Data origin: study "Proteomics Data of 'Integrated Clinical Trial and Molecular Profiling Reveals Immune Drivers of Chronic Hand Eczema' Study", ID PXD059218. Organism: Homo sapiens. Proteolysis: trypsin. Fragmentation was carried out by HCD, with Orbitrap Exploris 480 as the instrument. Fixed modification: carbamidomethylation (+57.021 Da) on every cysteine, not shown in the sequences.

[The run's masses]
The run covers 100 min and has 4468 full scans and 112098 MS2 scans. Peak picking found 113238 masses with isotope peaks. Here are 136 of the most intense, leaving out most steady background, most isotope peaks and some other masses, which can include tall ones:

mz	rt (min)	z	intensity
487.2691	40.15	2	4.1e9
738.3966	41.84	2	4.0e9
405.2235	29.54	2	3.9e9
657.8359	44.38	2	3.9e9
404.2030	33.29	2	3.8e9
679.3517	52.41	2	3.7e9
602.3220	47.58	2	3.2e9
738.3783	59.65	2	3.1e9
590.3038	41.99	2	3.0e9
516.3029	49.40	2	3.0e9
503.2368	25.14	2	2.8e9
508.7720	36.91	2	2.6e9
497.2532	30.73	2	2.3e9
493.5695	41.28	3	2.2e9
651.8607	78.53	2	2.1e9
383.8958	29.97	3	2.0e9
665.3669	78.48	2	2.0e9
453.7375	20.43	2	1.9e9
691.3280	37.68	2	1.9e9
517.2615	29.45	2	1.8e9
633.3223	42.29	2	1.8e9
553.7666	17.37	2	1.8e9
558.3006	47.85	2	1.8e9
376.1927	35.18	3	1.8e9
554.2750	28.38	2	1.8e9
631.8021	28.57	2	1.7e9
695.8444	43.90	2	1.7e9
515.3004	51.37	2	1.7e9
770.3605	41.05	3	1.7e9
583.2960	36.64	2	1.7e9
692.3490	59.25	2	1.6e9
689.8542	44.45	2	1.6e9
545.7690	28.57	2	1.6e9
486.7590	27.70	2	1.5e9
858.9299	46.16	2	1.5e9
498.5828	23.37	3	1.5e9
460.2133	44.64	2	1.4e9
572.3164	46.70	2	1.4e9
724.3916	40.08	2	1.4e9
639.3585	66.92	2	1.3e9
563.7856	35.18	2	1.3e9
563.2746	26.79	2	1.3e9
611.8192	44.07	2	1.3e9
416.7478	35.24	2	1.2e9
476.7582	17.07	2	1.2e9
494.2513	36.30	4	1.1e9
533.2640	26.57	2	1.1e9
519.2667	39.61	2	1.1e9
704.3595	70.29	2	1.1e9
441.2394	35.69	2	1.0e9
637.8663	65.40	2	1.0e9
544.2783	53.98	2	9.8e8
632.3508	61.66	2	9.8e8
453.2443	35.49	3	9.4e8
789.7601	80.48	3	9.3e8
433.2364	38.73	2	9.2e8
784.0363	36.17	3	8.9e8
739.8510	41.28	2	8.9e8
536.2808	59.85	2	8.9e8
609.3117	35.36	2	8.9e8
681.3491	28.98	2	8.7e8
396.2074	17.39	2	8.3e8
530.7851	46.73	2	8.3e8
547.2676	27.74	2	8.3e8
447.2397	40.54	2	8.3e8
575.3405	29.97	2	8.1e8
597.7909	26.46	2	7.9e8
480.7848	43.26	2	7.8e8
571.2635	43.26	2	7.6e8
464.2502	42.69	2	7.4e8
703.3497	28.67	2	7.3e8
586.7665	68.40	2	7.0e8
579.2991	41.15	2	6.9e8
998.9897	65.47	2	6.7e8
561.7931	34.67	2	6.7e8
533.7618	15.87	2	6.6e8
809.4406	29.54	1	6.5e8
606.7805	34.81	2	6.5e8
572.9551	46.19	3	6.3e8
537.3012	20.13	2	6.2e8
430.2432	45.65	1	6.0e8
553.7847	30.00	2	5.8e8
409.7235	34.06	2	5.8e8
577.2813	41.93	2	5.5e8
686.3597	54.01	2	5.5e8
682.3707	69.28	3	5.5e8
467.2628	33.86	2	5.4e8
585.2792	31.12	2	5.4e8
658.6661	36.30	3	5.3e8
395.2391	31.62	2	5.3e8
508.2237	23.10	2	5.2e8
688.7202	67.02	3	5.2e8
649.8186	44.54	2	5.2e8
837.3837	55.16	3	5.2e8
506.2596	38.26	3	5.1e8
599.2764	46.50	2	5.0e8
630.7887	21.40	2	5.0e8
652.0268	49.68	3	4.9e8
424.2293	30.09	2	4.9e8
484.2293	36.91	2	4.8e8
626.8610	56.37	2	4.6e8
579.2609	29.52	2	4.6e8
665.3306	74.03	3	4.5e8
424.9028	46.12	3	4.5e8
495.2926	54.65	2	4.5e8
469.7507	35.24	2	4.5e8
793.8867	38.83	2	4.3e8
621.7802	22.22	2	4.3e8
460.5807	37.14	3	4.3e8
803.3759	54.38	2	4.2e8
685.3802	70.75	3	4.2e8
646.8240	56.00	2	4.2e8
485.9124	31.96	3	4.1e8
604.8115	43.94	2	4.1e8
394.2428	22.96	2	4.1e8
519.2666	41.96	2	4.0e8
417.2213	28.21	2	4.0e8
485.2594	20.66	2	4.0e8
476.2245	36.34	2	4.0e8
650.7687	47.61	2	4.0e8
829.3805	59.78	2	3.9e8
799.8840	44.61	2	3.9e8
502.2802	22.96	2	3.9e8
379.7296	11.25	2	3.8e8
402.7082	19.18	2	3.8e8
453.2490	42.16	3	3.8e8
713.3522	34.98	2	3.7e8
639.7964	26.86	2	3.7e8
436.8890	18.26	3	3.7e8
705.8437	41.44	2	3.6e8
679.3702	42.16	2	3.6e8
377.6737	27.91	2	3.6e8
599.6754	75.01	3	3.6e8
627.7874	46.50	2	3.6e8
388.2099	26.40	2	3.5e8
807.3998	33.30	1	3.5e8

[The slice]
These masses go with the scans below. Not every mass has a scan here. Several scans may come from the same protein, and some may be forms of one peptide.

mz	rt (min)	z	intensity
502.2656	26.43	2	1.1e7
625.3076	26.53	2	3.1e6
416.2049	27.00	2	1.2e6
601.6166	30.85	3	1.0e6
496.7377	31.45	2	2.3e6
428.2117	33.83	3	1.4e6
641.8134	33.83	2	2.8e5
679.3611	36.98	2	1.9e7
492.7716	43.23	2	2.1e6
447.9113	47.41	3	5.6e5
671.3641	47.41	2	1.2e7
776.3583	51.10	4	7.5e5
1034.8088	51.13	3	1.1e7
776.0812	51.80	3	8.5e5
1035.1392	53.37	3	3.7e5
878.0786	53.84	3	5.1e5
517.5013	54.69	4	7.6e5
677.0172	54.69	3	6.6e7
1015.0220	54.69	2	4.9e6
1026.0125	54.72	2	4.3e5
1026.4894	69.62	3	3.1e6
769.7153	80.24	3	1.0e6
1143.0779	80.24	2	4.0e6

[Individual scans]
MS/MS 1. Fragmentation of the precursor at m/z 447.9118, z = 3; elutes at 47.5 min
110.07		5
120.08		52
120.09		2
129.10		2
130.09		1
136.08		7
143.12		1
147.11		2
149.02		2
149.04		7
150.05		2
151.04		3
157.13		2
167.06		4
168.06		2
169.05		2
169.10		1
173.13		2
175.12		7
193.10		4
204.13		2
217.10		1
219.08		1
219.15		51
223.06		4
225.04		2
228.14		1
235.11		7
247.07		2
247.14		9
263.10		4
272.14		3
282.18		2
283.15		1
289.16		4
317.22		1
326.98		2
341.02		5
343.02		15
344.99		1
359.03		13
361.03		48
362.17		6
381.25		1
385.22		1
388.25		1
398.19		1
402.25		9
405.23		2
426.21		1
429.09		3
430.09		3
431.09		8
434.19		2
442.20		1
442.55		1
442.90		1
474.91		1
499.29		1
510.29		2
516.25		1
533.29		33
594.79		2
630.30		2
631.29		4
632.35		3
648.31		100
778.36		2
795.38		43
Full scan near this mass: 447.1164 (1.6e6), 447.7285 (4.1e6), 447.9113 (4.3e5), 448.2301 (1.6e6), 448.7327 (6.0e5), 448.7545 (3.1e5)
Call: PAIVEAGGMQALGK
Assignment confidence: highly likely, 90%
Alternative assignments: none
What each peak is: 129.10 y1-H2O, 130.09 y1-NH3, 147.11 y1, 169.10 b2, 204.13 y2, 282.18 b3, 317.22 y3, 381.25 b4, 388.25 y4, 499.29 y5-NH3, 510.29 b5

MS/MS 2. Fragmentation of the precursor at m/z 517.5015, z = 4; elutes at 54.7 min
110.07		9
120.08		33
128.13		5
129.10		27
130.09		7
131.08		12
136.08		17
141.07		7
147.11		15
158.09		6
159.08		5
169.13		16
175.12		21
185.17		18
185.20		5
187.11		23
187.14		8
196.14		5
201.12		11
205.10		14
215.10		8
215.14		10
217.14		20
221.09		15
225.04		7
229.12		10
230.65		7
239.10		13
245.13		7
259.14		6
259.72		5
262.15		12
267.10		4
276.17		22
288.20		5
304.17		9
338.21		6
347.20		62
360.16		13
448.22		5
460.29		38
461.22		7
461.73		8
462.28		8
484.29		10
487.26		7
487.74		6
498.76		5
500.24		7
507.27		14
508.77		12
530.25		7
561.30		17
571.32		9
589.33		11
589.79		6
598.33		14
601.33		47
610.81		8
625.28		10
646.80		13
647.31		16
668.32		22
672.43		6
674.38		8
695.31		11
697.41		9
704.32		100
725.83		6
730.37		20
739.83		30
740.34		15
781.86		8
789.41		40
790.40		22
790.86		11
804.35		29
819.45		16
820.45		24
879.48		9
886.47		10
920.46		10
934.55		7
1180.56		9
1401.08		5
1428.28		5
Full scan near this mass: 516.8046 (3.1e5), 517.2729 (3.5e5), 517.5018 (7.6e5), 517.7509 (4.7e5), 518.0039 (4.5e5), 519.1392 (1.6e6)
Call: SAIVHLINYQDDAELATR plus a calcium ion in place of two protons (+37.947 Da), site not determined
Assignment confidence: about even, 40%
Alternative assignments: none
What each peak is: 110.07 Imm-H, 131.08 a2, 136.08 Imm-Y, 141.07 b2-H2O, 158.09 y1-NH3, 159.08 b2, 175.12 y1, 230.65 y4 2+, 276.17 y2, 347.20 y3, 460.29 y4, 571.32 y5-H2O, 589.33 y5, 646.80 b11 2+, 647.31 b11 2+ isotope, 695.31 b12-H2O 2+, 704.32 b12 2+, 739.83 b13 2+, 804.35 b14 2+

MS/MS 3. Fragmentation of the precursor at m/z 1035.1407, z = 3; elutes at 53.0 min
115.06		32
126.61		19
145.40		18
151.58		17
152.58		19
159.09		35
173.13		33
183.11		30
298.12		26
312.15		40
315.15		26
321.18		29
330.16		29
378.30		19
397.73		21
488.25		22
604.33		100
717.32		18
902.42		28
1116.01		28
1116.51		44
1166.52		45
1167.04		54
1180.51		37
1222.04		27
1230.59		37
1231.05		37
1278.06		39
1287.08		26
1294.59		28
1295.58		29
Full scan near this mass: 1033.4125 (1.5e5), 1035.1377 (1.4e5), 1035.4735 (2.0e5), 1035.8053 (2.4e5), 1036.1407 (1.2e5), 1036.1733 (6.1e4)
Call: VTEWQQTYTYDSGIHSGAN[Deamidated]TCVPSVSSK
Assignment confidence: more likely than not, 80%
Alternative assignments: none
What each peak is: 159.09 Imm-W, 173.13 a2, 183.11 b2-H2O, 312.15 b3-H2O, 321.18 y3, 330.16 b3, 604.33 y6, 902.42 y18 2+, 1116.01 y21 2+, 1116.51 y21 2+ isotope, 1166.52 y22 2+, 1222.04 y23-NH3 2+, 1294.59 y13, 1295.58 y13 isotope

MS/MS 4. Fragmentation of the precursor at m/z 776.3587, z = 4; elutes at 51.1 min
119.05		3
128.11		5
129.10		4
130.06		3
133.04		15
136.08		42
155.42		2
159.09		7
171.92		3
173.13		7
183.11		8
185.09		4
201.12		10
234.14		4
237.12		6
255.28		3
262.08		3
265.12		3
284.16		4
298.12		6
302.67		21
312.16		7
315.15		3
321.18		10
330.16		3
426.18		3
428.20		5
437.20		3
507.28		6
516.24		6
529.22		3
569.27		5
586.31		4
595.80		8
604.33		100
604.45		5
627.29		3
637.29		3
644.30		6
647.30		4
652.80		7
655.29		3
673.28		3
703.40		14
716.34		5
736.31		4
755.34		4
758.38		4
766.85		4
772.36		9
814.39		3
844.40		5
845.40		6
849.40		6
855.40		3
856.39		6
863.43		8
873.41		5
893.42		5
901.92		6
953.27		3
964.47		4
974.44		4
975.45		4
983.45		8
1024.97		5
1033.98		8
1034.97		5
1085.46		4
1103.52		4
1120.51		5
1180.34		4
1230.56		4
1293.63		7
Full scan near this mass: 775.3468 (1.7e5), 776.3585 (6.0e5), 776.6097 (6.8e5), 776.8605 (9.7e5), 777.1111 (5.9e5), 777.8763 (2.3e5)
Call: VTEWQQTYTYDSGIHSGANTCVPSVSSK
Assignment confidence: almost certain, 99%
Alternative assignments: none
What each peak is: 129.10 y1-H2O, 133.04 Imm-C(cam), 136.08 Imm-Y, 159.09 Imm-W, 173.13 a2, 183.11 b2-H2O, 185.09 int. PS, 201.12 b2, 234.14 y2, 237.12 int. TY-CO, 262.08 int. TC, 265.12 int. TY, 284.16 int. VPS, 302.67 y6 2+, 312.16 b3-H2O, 315.15 int. WQ, 321.18 y3, 330.16 b3, 507.28 y5, 516.24 b4, 586.31 y6-H2O, 604.33 y6, 627.29 b5-NH3, 644.30 b5, 647.30 y13 2+, 703.40 y7, 755.34 b6-NH3, 772.36 b6, 844.40 y17 2+, 845.40 y8-H2O, 855.40 b7-H2O, 856.39 b7-NH3, 863.43 y8, 873.41 b7, 893.42 y18-NH3 2+, 901.92 y18 2+, 964.47 y9, 974.44 y19-H2O 2+, 983.45 y19 2+, 1024.97 y20-H2O 2+, 1033.98 y20 2+, 1120.51 b20 2+, 1293.63 y13

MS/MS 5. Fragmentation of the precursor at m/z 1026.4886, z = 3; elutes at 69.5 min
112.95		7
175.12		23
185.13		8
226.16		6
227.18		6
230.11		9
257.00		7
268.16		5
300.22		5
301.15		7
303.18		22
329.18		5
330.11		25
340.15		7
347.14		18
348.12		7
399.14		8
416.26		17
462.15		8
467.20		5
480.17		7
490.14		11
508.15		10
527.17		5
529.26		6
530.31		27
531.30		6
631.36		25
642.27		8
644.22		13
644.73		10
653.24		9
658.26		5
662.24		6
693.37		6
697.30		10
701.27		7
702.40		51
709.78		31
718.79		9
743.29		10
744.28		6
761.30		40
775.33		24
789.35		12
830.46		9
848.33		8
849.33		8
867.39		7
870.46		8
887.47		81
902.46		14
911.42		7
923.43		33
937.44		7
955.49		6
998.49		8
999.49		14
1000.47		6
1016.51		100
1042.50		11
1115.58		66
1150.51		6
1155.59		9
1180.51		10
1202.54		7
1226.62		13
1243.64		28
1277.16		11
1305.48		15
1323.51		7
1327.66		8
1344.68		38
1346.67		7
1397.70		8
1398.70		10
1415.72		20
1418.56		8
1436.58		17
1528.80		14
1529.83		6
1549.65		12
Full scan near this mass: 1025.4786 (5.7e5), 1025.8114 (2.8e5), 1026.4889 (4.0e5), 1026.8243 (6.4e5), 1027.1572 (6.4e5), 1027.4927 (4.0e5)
Call: EAM[Oxidation]CPGVSGEDSSLLLATQVEGQATNLQR
Assignment confidence: almost certain, 99%
Alternative assignments: none
What each peak is: 175.12 y1, 185.13 int. LA, 227.18 int. LL, 230.11 int. TQ, 301.15 int. ATQ, 303.18 y2, 329.18 int. TQV, 330.11 b3-H2O, 348.12 b3, 416.26 y3, 462.15 int. M[Oxidation]CPG, 490.14 b4-H2O, 508.15 b4, 530.31 y4, 631.36 y5, 644.22 b6-H2O, 662.24 b6, 697.30 b7-CH4SO, 702.40 y6, 743.29 b7-H2O, 761.30 b7, 830.46 y7, 848.33 b8, 849.33 b8 isotope, 887.47 y8, 998.49 y9-H2O, 999.49 y9-NH3, 1016.51 y9, 1115.58 y10, 1226.62 y11-NH3, 1243.64 y11, 1277.16 y25-NH3 2+, 1305.48 b13-H2O, 1323.51 b13, 1327.66 y12-NH3, 1344.68 y12, 1397.70 y13-H2O, 1398.70 y13-NH3, 1415.72 y13, 1418.56 b14-H2O, 1436.58 b14, 1528.80 y14, 1549.65 b15

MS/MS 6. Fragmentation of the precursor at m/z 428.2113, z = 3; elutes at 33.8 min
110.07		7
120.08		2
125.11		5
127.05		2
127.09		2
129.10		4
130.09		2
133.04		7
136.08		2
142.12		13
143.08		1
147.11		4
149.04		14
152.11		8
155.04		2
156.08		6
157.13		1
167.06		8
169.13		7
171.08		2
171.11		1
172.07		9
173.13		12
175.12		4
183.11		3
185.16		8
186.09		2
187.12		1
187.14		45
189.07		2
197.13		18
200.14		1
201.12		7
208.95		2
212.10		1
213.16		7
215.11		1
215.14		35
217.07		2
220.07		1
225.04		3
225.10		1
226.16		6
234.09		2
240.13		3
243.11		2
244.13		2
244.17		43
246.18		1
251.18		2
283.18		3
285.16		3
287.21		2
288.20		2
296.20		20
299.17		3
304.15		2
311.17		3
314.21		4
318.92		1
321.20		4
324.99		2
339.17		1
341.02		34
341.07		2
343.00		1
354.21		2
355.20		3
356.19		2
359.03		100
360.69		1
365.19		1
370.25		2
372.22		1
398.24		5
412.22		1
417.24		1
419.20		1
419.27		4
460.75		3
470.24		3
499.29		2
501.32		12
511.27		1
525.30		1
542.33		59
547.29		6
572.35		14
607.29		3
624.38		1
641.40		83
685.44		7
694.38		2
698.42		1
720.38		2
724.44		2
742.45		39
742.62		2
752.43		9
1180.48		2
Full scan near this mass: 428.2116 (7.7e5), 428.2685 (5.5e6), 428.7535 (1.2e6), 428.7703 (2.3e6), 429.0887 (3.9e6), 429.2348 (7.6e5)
Call: CTTSILHNLSH
Assignment confidence: highly likely, 90%
Alternative assignments: none
What each peak is: 110.07 Imm-H, 133.04 a1, 156.08 y1, 225.10 y2-H2O, 234.09 a2, 243.11 y2, 304.15 y5 2+, 356.19 y3, 360.69 y6 2+, 417.24 y7 2+, 460.75 y8 2+, 470.24 y4, 720.38 y6

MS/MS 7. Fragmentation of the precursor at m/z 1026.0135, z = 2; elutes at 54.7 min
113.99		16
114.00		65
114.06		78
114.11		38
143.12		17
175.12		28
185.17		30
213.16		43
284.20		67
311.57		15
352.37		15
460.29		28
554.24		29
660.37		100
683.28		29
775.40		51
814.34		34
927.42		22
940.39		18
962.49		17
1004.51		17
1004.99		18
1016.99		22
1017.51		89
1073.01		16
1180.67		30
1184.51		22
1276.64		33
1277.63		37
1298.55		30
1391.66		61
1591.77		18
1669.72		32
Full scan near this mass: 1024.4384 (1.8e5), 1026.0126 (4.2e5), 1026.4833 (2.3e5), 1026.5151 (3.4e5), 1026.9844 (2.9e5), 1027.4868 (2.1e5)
Call: no reliable match

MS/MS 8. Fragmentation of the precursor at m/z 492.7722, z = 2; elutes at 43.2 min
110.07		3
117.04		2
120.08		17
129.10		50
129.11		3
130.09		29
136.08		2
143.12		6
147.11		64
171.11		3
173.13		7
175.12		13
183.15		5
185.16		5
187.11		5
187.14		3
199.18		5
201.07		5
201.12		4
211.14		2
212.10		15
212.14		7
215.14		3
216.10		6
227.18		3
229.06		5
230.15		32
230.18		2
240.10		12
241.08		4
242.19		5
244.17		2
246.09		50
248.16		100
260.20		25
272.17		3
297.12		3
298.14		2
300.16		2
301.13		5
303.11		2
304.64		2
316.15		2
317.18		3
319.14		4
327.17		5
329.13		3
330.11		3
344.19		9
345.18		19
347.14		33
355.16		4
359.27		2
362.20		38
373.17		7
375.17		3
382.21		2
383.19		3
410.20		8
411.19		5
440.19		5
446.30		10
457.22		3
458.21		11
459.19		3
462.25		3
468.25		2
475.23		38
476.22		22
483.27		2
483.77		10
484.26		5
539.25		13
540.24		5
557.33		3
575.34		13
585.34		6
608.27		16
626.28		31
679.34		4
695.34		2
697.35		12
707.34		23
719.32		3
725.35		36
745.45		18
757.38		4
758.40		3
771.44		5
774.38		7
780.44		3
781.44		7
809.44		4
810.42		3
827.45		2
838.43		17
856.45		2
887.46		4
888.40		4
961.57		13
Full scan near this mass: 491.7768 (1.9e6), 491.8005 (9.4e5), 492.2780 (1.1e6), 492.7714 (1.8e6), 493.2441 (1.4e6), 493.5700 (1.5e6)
Call: QE[Dehydrated]GLESVLK
Assignment confidence: highly likely, 85%
Alternative assignments: none
What each peak is: 129.10 y1-H2O, 130.09 y1-NH3, 147.11 y1, 212.10 a2, 215.14 y4-NH3 2+, 240.10 b2, 242.19 y2-H2O, 260.20 y2, 297.12 b3, 298.14 int. ESV-H2O, 300.16 int. GLE, 316.15 int. ESV, 359.27 y3, 382.21 a4, 410.20 b4, 411.19 int. E[Dehydrated]GLE, 446.30 y4, 483.77 precursor-H2O 2+, 484.26 precursor-NH3 2+, 539.25 b5, 557.33 y5-H2O, 575.34 y5, 608.27 b6-H2O, 626.28 b6, 697.35 a7, 707.34 b7-H2O, 725.35 b7, 745.45 y7, 838.43 b8

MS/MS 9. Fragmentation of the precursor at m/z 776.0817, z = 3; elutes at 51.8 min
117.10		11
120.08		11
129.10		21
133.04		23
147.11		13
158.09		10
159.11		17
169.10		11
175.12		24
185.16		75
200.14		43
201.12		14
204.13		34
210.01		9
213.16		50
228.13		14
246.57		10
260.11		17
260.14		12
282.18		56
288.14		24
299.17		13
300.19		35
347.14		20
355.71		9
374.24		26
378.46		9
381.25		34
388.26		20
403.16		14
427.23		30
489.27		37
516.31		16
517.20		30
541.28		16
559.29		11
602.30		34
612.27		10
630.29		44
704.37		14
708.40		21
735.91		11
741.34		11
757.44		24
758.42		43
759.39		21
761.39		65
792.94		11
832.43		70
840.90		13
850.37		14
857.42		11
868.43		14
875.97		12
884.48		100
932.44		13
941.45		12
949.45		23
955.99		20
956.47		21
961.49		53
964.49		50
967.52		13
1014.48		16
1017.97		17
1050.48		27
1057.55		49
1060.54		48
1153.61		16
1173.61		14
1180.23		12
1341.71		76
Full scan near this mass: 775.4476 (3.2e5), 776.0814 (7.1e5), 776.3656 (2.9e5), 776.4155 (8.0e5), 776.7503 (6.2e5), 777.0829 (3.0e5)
Against scan 1, the neutral mass is about 984.51 Da heavier. Shared peaks include scan 1's y1, y2 and y4. Shifted by that mass: scan 1's b2 to 1153.61 (b11 here).
Call: VLSVCPSNKPAIVEAGGMQALGK
Assignment confidence: almost certain, 99%
Alternative assignments: none
What each peak is: 129.10 y1-H2O, 133.04 Imm-C(cam), 147.11 y1, 159.11 y3 2+, 169.10 int. PA, 185.16 a2, 201.12 int. LS, 204.13 y2, 213.16 b2, 260.11 int. VC, 282.18 b3-H2O, 300.19 b3, 347.14 int. SVC, 381.25 b4-H2O, 388.26 y4, 427.23 int. PSNK, 516.31 y5, 541.28 b5-H2O, 559.29 b5, 704.37 y7, 761.39 y8, 832.43 y9, 857.42 b8, 875.97 y18-NH3 2+, 884.48 y18 2+, 955.99 y19-NH3 2+, 961.49 y10, 964.49 y19 2+, 1057.55 y21 2+, 1060.54 y11, 1153.61 b11, 1173.61 y12, 1341.71 y14

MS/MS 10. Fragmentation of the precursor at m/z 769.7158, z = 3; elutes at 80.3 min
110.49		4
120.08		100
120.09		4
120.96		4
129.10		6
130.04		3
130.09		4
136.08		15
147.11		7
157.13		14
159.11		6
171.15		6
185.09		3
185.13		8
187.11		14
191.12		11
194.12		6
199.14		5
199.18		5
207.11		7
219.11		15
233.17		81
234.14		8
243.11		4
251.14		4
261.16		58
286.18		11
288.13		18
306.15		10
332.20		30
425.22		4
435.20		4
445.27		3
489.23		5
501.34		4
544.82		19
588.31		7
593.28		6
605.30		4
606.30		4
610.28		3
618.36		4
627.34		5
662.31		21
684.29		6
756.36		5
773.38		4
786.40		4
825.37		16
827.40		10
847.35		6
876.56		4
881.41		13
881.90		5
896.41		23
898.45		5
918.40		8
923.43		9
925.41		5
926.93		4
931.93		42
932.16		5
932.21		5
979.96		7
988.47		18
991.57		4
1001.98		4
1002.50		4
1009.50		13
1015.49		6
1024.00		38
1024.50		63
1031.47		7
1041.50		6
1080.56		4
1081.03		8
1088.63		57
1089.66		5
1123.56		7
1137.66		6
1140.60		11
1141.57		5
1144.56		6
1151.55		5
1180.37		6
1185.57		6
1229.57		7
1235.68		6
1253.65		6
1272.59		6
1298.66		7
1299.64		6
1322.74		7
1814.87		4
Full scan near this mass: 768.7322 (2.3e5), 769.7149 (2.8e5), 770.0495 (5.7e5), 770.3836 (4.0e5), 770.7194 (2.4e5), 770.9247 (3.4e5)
Call: FLAITTDCLQLLAYGNQESK with a sodium ion in place of a proton (+21.982 Da) (unlocalised)
Assignment confidence: more likely than not, 70%
Alternative assignments: FLAITTDCLQILAYGNQESK with a sodium ion in place of a proton (+21.982 Da) (unlocalised), less likely, 20%
Leucine and isoleucine cannot be told apart here.
What each peak is, assuming the first: 120.08 Imm-F, 129.10 y1-H2O, 130.09 y1-NH3, 136.08 Imm-Y, 147.11 y1, 157.13 int. LA-CO, 185.13 int. LA, 233.17 a2, 234.14 y2, 243.11 int. NQ, 261.16 b2, 286.18 int. AIT, 332.20 b3, 445.27 b4, 662.31 y6, 825.37 y7, 881.41 y15 2+, 896.41 y8, 923.43 y16-NH3 2+, 931.93 y16 2+, 979.96 y17-NH3 2+, 988.47 y17 2+, 1009.50 y9, 1015.49 y18-NH3 2+, 1024.00 y18 2+, 1024.50 y18 2+ isotope, 1185.57 b10, 1298.66 b11

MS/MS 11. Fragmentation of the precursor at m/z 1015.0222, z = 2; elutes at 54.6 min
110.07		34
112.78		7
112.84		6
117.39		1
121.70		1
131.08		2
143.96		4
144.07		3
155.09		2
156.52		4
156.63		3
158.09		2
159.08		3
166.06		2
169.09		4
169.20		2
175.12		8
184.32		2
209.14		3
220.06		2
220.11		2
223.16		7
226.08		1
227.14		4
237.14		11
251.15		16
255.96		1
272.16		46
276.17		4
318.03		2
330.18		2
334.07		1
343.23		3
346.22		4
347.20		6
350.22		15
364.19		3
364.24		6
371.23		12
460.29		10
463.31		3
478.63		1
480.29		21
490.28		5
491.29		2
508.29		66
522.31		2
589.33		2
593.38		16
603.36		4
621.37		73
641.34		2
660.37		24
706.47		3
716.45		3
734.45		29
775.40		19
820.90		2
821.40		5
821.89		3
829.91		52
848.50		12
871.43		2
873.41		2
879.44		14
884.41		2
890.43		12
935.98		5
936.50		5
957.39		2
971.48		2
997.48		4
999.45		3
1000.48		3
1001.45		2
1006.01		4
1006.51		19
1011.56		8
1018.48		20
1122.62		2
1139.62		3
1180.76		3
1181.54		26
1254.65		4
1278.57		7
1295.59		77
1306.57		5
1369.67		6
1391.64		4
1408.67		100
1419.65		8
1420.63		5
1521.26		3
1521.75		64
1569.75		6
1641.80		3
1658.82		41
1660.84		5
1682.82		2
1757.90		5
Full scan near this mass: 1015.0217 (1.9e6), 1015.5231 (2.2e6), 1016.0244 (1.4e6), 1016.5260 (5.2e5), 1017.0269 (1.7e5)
Call: SAIVHLINYQDDAELATR
Assignment confidence: almost certain, 99%
Alternative assignments: none
What each peak is: 110.07 Imm-H, 131.08 a2, 158.09 y1-NH3, 159.08 b2, 175.12 y1, 209.14 int. VH-CO, 223.16 int. HL-CO, 237.14 int. VH, 251.15 int. HL, 272.16 b3, 276.17 y2, 330.18 y3-NH3, 343.23 a4, 347.20 y3, 350.22 int. IVH, 364.24 int. HLI, 371.23 b4, 460.29 y4, 480.29 a5, 490.28 b5-H2O, 508.29 b5, 589.33 y5, 593.38 a6, 603.36 b6-H2O, 621.37 b6, 660.37 y6, 706.47 a7, 716.45 b7-H2O, 734.45 b7, 775.40 y7, 820.90 y14-H2O 2+, 821.40 y14-NH3 2+, 829.91 y14 2+, 848.50 b8, 879.44 y15 2+, 890.43 y8, 935.98 y16 2+, 1000.48 y9-H2O, 1001.45 y9-NH3, 1006.01 precursor-H2O 2+, 1006.51 precursor-NH3 2+, 1011.56 b9, 1018.48 y9, 1139.62 b10, 1181.54 y10, 1254.65 b11, 1278.57 y11-NH3, 1295.59 y11, 1369.67 b12, 1391.64 y12-NH3, 1408.67 y12, 1521.75 y13, 1569.75 b14, 1641.80 y14-NH3, 1658.82 y14, 1757.90 y15

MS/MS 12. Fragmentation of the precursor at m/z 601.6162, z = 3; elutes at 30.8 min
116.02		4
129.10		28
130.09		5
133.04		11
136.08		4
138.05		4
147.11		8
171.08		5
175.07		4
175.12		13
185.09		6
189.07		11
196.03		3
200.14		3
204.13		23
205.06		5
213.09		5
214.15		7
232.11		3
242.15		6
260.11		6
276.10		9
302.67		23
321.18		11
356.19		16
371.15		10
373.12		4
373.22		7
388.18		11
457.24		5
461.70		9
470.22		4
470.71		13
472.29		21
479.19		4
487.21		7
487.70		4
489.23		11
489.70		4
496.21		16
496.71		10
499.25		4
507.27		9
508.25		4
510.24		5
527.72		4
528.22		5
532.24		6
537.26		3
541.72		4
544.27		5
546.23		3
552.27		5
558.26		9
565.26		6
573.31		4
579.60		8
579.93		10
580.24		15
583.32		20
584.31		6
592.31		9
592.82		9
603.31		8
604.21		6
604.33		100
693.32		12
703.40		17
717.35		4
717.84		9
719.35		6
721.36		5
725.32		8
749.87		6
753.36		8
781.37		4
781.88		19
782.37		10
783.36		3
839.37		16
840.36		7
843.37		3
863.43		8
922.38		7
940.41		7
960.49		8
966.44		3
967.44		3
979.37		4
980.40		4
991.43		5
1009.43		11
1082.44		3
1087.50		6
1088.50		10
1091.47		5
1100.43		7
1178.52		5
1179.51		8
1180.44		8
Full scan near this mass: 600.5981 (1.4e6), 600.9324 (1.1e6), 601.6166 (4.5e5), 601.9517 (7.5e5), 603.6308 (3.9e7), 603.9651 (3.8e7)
Against scan 4, this peptide measures about 1299.58 Da lighter. Shared peaks include that scan's y3, y5, y6, y6 2+, y7 and y8. Moved by the same mass, divided by the ion's charge: that scan's b20 2+ to 470.71 (b10 2+ here).
Call: DSGIHSGANTCVPSVSSK
Assignment confidence: almost certain, 99%
Alternative assignments: none
What each peak is: 129.10 y1-H2O, 130.09 y1-NH3, 133.04 Imm-C(cam), 147.11 y1, 175.07 a2, 302.67 y6 2+, 321.18 y3, 461.70 b10-H2O 2+, 470.71 b10 2+, 507.27 y5, 510.24 b5, 541.72 b11-H2O 2+, 604.33 y6, 703.40 y7, 725.32 b8, 839.37 b9, 863.43 y8, 922.38 b10-H2O, 940.41 b10, 1082.44 b11-H2O, 1100.43 b11

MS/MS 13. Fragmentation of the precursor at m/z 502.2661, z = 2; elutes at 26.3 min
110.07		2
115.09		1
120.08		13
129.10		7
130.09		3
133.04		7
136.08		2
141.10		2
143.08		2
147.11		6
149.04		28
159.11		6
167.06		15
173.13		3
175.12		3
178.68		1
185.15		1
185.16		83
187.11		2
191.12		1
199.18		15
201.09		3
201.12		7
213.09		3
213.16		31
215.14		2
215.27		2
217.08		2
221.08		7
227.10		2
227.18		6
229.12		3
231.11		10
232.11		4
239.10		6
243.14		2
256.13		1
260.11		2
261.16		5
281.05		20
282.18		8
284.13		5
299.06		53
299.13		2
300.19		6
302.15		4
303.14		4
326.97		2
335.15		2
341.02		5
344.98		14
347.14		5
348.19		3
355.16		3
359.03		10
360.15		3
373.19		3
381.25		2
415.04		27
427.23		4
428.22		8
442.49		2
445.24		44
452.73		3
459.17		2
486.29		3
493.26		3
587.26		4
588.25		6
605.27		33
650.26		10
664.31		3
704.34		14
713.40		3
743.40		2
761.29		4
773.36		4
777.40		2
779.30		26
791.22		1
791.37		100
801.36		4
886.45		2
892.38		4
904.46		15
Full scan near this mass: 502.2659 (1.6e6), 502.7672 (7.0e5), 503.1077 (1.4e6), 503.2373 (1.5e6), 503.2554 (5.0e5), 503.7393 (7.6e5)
Against scan 9, this peptide measures about 1322.71 Da lighter. Recurring here: scan 9's b2, b3 and y1. Moved by the same mass, divided by the ion's charge: that scan's y19 2+ to 303.14 (y5 2+ here).
Call: VLSVCPSNK
Assignment confidence: almost certain, 99%
Alternative assignments: none
What each peak is: 129.10 y1-H2O, 130.09 y1-NH3, 133.04 Imm-C(cam), 147.11 y1, 159.11 int. SV-CO, 173.13 int. LS-CO, 185.16 a2, 187.11 int. SV, 201.12 int. LS, 213.16 b2, 232.11 int. VC-CO, 260.11 int. VC, 261.16 y2, 282.18 b3-H2O, 300.19 b3, 303.14 y5 2+, 347.14 int. SVC, 348.19 y3, 381.25 b4-H2O, 427.23 y4-H2O, 428.22 y4-NH3, 445.24 y4, 452.73 y8 2+, 493.26 precursor-H2O 2+, 587.26 y5-H2O, 605.27 y5, 704.34 y6, 773.36 y7-H2O, 791.37 y7, 886.45 y8-H2O, 904.46 y8

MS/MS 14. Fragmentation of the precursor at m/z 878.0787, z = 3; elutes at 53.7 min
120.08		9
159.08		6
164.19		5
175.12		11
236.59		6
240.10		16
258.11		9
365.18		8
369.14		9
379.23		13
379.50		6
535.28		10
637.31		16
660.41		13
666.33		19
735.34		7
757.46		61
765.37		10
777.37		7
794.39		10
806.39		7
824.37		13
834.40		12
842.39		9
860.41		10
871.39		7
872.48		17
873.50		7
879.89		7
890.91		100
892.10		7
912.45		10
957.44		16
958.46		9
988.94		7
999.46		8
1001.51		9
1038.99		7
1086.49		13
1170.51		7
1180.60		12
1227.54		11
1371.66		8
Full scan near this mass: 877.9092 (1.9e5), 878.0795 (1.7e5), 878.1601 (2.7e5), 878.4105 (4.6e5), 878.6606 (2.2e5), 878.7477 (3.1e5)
Call: TTTYTQGVPPSQGDLEYQMSTTAR
Assignment confidence: highly likely, 90%
Alternative assignments: none
What each peak is: 175.12 y1, 535.28 y5, 666.33 y6, 735.34 b7-H2O, 794.39 y7, 834.40 b8-H2O, 842.39 y15 2+, 890.91 y16 2+, 957.44 y8, 1086.49 y9

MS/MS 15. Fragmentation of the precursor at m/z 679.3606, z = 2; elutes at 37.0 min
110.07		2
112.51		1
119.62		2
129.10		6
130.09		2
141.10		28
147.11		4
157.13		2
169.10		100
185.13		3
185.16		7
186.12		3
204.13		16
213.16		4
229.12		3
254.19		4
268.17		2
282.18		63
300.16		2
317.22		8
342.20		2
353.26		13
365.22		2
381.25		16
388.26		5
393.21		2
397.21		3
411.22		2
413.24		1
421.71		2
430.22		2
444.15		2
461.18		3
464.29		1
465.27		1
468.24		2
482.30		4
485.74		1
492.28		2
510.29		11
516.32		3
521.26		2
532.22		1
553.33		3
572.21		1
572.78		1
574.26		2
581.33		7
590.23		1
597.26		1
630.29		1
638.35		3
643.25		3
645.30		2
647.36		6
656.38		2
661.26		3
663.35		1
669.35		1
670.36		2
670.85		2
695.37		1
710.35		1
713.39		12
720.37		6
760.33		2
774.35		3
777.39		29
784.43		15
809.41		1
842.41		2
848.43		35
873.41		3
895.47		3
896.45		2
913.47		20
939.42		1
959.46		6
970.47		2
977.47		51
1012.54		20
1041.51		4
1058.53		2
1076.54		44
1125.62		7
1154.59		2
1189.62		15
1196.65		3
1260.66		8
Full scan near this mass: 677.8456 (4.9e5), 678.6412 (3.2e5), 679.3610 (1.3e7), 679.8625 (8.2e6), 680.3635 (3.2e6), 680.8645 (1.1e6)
Relative to scan 1, this peptide measures about 15.99 Da heavier. Shared peaks include that scan's b2, b3, b4, b5, y1, y2, y3 and y4.
Call: PAIVEAGGM[Oxidation]QALGK
Assignment confidence: almost certain, 99%
Alternative assignments: none
What each peak is: 129.10 y1-H2O, 130.09 y1-NH3, 141.10 a2, 147.11 y1, 157.13 int. AI-CO, 169.10 b2, 185.13 int. AI, 185.16 int. IV-CO, 186.12 y2-H2O, 204.13 y2, 213.16 int. IV, 229.12 int. VE, 254.19 a3, 282.18 b3, 300.16 int. VEA, 317.22 y3, 342.20 int. IVE, 353.26 a4, 381.25 b4, 388.26 y4, 413.24 int. AIVE, 492.28 b5-H2O, 510.29 b5, 516.32 y5, 553.33 a6, 581.33 b6, 638.35 b7, 647.36 precursor-CH4SO 2+, 656.38 y7-CH4SO, 663.35 y6, 670.36 precursor-H2O 2+, 670.85 precursor-NH3 2+, 695.37 b8, 713.39 y8-CH4SO, 720.37 y7, 777.39 y8, 784.43 y9-CH4SO, 842.41 b9, 848.43 y9, 913.47 y10-CH4SO, 959.46 y10-H2O, 970.47 b10, 977.47 y10, 1012.54 y11-CH4SO, 1041.51 b11, 1058.53 y11-H2O, 1076.54 y11, 1125.62 y12-CH4SO, 1154.59 b12, 1189.62 y12, 1260.66 y13

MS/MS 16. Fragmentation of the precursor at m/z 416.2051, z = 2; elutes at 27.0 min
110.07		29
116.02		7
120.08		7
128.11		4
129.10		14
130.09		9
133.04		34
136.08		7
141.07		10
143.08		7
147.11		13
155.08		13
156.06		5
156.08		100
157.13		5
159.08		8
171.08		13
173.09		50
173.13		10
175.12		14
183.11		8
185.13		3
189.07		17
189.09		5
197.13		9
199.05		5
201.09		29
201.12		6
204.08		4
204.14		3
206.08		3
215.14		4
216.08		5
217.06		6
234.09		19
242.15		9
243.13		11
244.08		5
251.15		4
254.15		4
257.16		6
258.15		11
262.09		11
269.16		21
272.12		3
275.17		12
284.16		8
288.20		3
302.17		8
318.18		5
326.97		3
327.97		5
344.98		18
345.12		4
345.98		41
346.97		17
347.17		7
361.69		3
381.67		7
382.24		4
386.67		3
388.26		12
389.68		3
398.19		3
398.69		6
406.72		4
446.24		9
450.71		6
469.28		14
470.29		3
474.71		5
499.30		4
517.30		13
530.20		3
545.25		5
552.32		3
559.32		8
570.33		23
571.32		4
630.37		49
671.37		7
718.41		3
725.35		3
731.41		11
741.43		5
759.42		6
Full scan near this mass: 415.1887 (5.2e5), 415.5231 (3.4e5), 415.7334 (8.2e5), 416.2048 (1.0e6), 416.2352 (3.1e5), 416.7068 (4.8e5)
Call: CTTSILH
Assignment confidence: almost certain, 99%
Alternative assignments: none
What each peak is: 110.07 Imm-H, 133.04 a1, 156.08 y1, 234.09 a2, 244.08 b2-H2O, 251.15 y2-H2O, 262.09 b2, 269.16 y2, 284.16 int. TSI-H2O, 302.17 int. TSI, 345.12 b3-H2O, 382.24 y3, 469.28 y4, 570.33 y5, 671.37 y6

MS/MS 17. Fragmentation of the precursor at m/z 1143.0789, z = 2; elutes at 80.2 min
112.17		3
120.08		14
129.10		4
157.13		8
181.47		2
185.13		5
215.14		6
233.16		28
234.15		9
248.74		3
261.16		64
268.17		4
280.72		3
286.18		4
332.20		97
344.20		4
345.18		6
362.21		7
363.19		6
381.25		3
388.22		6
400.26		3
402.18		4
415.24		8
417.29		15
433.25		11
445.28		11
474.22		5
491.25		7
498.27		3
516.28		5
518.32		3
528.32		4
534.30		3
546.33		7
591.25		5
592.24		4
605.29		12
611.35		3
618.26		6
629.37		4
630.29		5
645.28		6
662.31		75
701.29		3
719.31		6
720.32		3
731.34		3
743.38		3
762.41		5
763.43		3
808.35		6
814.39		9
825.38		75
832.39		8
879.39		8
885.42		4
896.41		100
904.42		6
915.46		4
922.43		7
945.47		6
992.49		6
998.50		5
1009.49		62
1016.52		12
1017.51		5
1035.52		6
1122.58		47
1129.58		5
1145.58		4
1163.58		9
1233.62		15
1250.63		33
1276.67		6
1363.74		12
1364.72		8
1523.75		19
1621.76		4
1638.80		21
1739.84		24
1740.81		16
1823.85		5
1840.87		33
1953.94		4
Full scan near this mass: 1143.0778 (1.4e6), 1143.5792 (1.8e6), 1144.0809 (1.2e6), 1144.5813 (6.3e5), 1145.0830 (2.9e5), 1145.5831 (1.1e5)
Call: FLAITTDCLQLLAYGNQESK
Assignment confidence: about even, 50%
Alternative assignments: FLAITTDCLQILAYGNQESK, about even, 50%
Leucine and isoleucine cannot be told apart here.
What each peak is, assuming the first: 120.08 Imm-F, 129.10 y1-H2O, 157.13 int. LA-CO, 185.13 int. LA, 215.14 int. IT, 233.16 a2, 234.15 y2, 261.16 b2, 268.17 int. AIT-H2O, 286.18 int. AIT, 332.20 b3, 345.18 y3-H2O, 363.19 y3, 402.18 int. CLQ, 417.29 a4, 445.28 b4, 474.22 y4-NH3, 491.25 y4, 528.32 b5-H2O, 546.33 b5, 605.29 y5, 629.37 b6-H2O, 645.28 y6-NH3, 662.31 y6, 762.41 b7, 808.35 y7-NH3, 825.38 y7, 879.39 y8-NH3, 896.41 y8, 904.42 b8-H2O, 922.43 b8, 1009.49 y9, 1017.51 b9-H2O, 1035.52 b9, 1122.58 y10, 1145.58 b10-H2O, 1163.58 b10, 1233.62 y11-NH3, 1250.63 y11, 1276.67 b11, 1363.74 y12, 1523.75 y13, 1621.76 y14-NH3, 1638.80 y14, 1739.84 y15, 1823.85 y16-NH3, 1840.87 y16, 1953.94 y17

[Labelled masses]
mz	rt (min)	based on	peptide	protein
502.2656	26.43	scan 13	VLSVCPSNK	JUP
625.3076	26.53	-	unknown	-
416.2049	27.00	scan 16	CTTSILH	JUP
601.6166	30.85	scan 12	DSGIHSGANTCVPSVSSK	JUP
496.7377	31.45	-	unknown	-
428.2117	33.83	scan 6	CTTSILHNLSH	JUP
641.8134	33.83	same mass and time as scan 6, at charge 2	CTTSILHNLSH	JUP
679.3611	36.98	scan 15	PAIVEAGGM[Oxidation]QALGK	JUP
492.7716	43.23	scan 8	QE[Dehydrated]GLESVLK	JUP
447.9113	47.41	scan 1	PAIVEAGGMQALGK	JUP
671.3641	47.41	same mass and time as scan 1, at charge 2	PAIVEAGGMQALGK	JUP
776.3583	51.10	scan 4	VTEWQQTYTYDSGIHSGANTCVPSVSSK	JUP
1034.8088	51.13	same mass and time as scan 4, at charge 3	VTEWQQTYTYDSGIHSGANTCVPSVSSK	JUP
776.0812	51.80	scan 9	VLSVCPSNKPAIVEAGGMQALGK	JUP
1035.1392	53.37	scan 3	VTEWQQTYTYDSGIHSGAN[Deamidated]TCVPSVSSK (uncertain)	JUP, if the peptide is right
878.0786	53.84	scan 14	TTTYTQGVPPSQGDLEYQMSTTAR	JUP
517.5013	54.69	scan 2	SAIVHLINYQDDAELATR with a calcium ion in place of two protons (+37.947 Da) (unlocalised) (only a guess)	JUP, if the peptide is right
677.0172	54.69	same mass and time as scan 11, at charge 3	SAIVHLINYQDDAELATR	JUP
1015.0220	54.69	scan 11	SAIVHLINYQDDAELATR	JUP
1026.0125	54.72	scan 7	unknown	-
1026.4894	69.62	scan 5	EAM[Oxidation]CPGVSGEDSSLLLATQVEGQATNLQR	JUP
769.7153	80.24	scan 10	FLAITTDCLQLLAYGNQESK with a sodium ion in place of a proton (+21.982 Da) (unlocalised) (I or L uncertain)	JUP (or a close relative)
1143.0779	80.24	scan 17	FLAITTDCLQLLAYGNQESK (I or L uncertain)	JUP (or a close relative)

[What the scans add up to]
- Scans 1, 4, 5, 6, 8, 9, 10, 11, 12, 13, 14, 15, 16 and 17: 12 peptides of Junction plakoglobin (JUP, P14923). These scans cover residues 13-40, 58-81, 87-115, 125-142, 204-214, 284-303, 337-359 and 386-394 of its 745 residues. 1 of the peptides could also come from a close relative. Scans 2 and 3 may belong here too.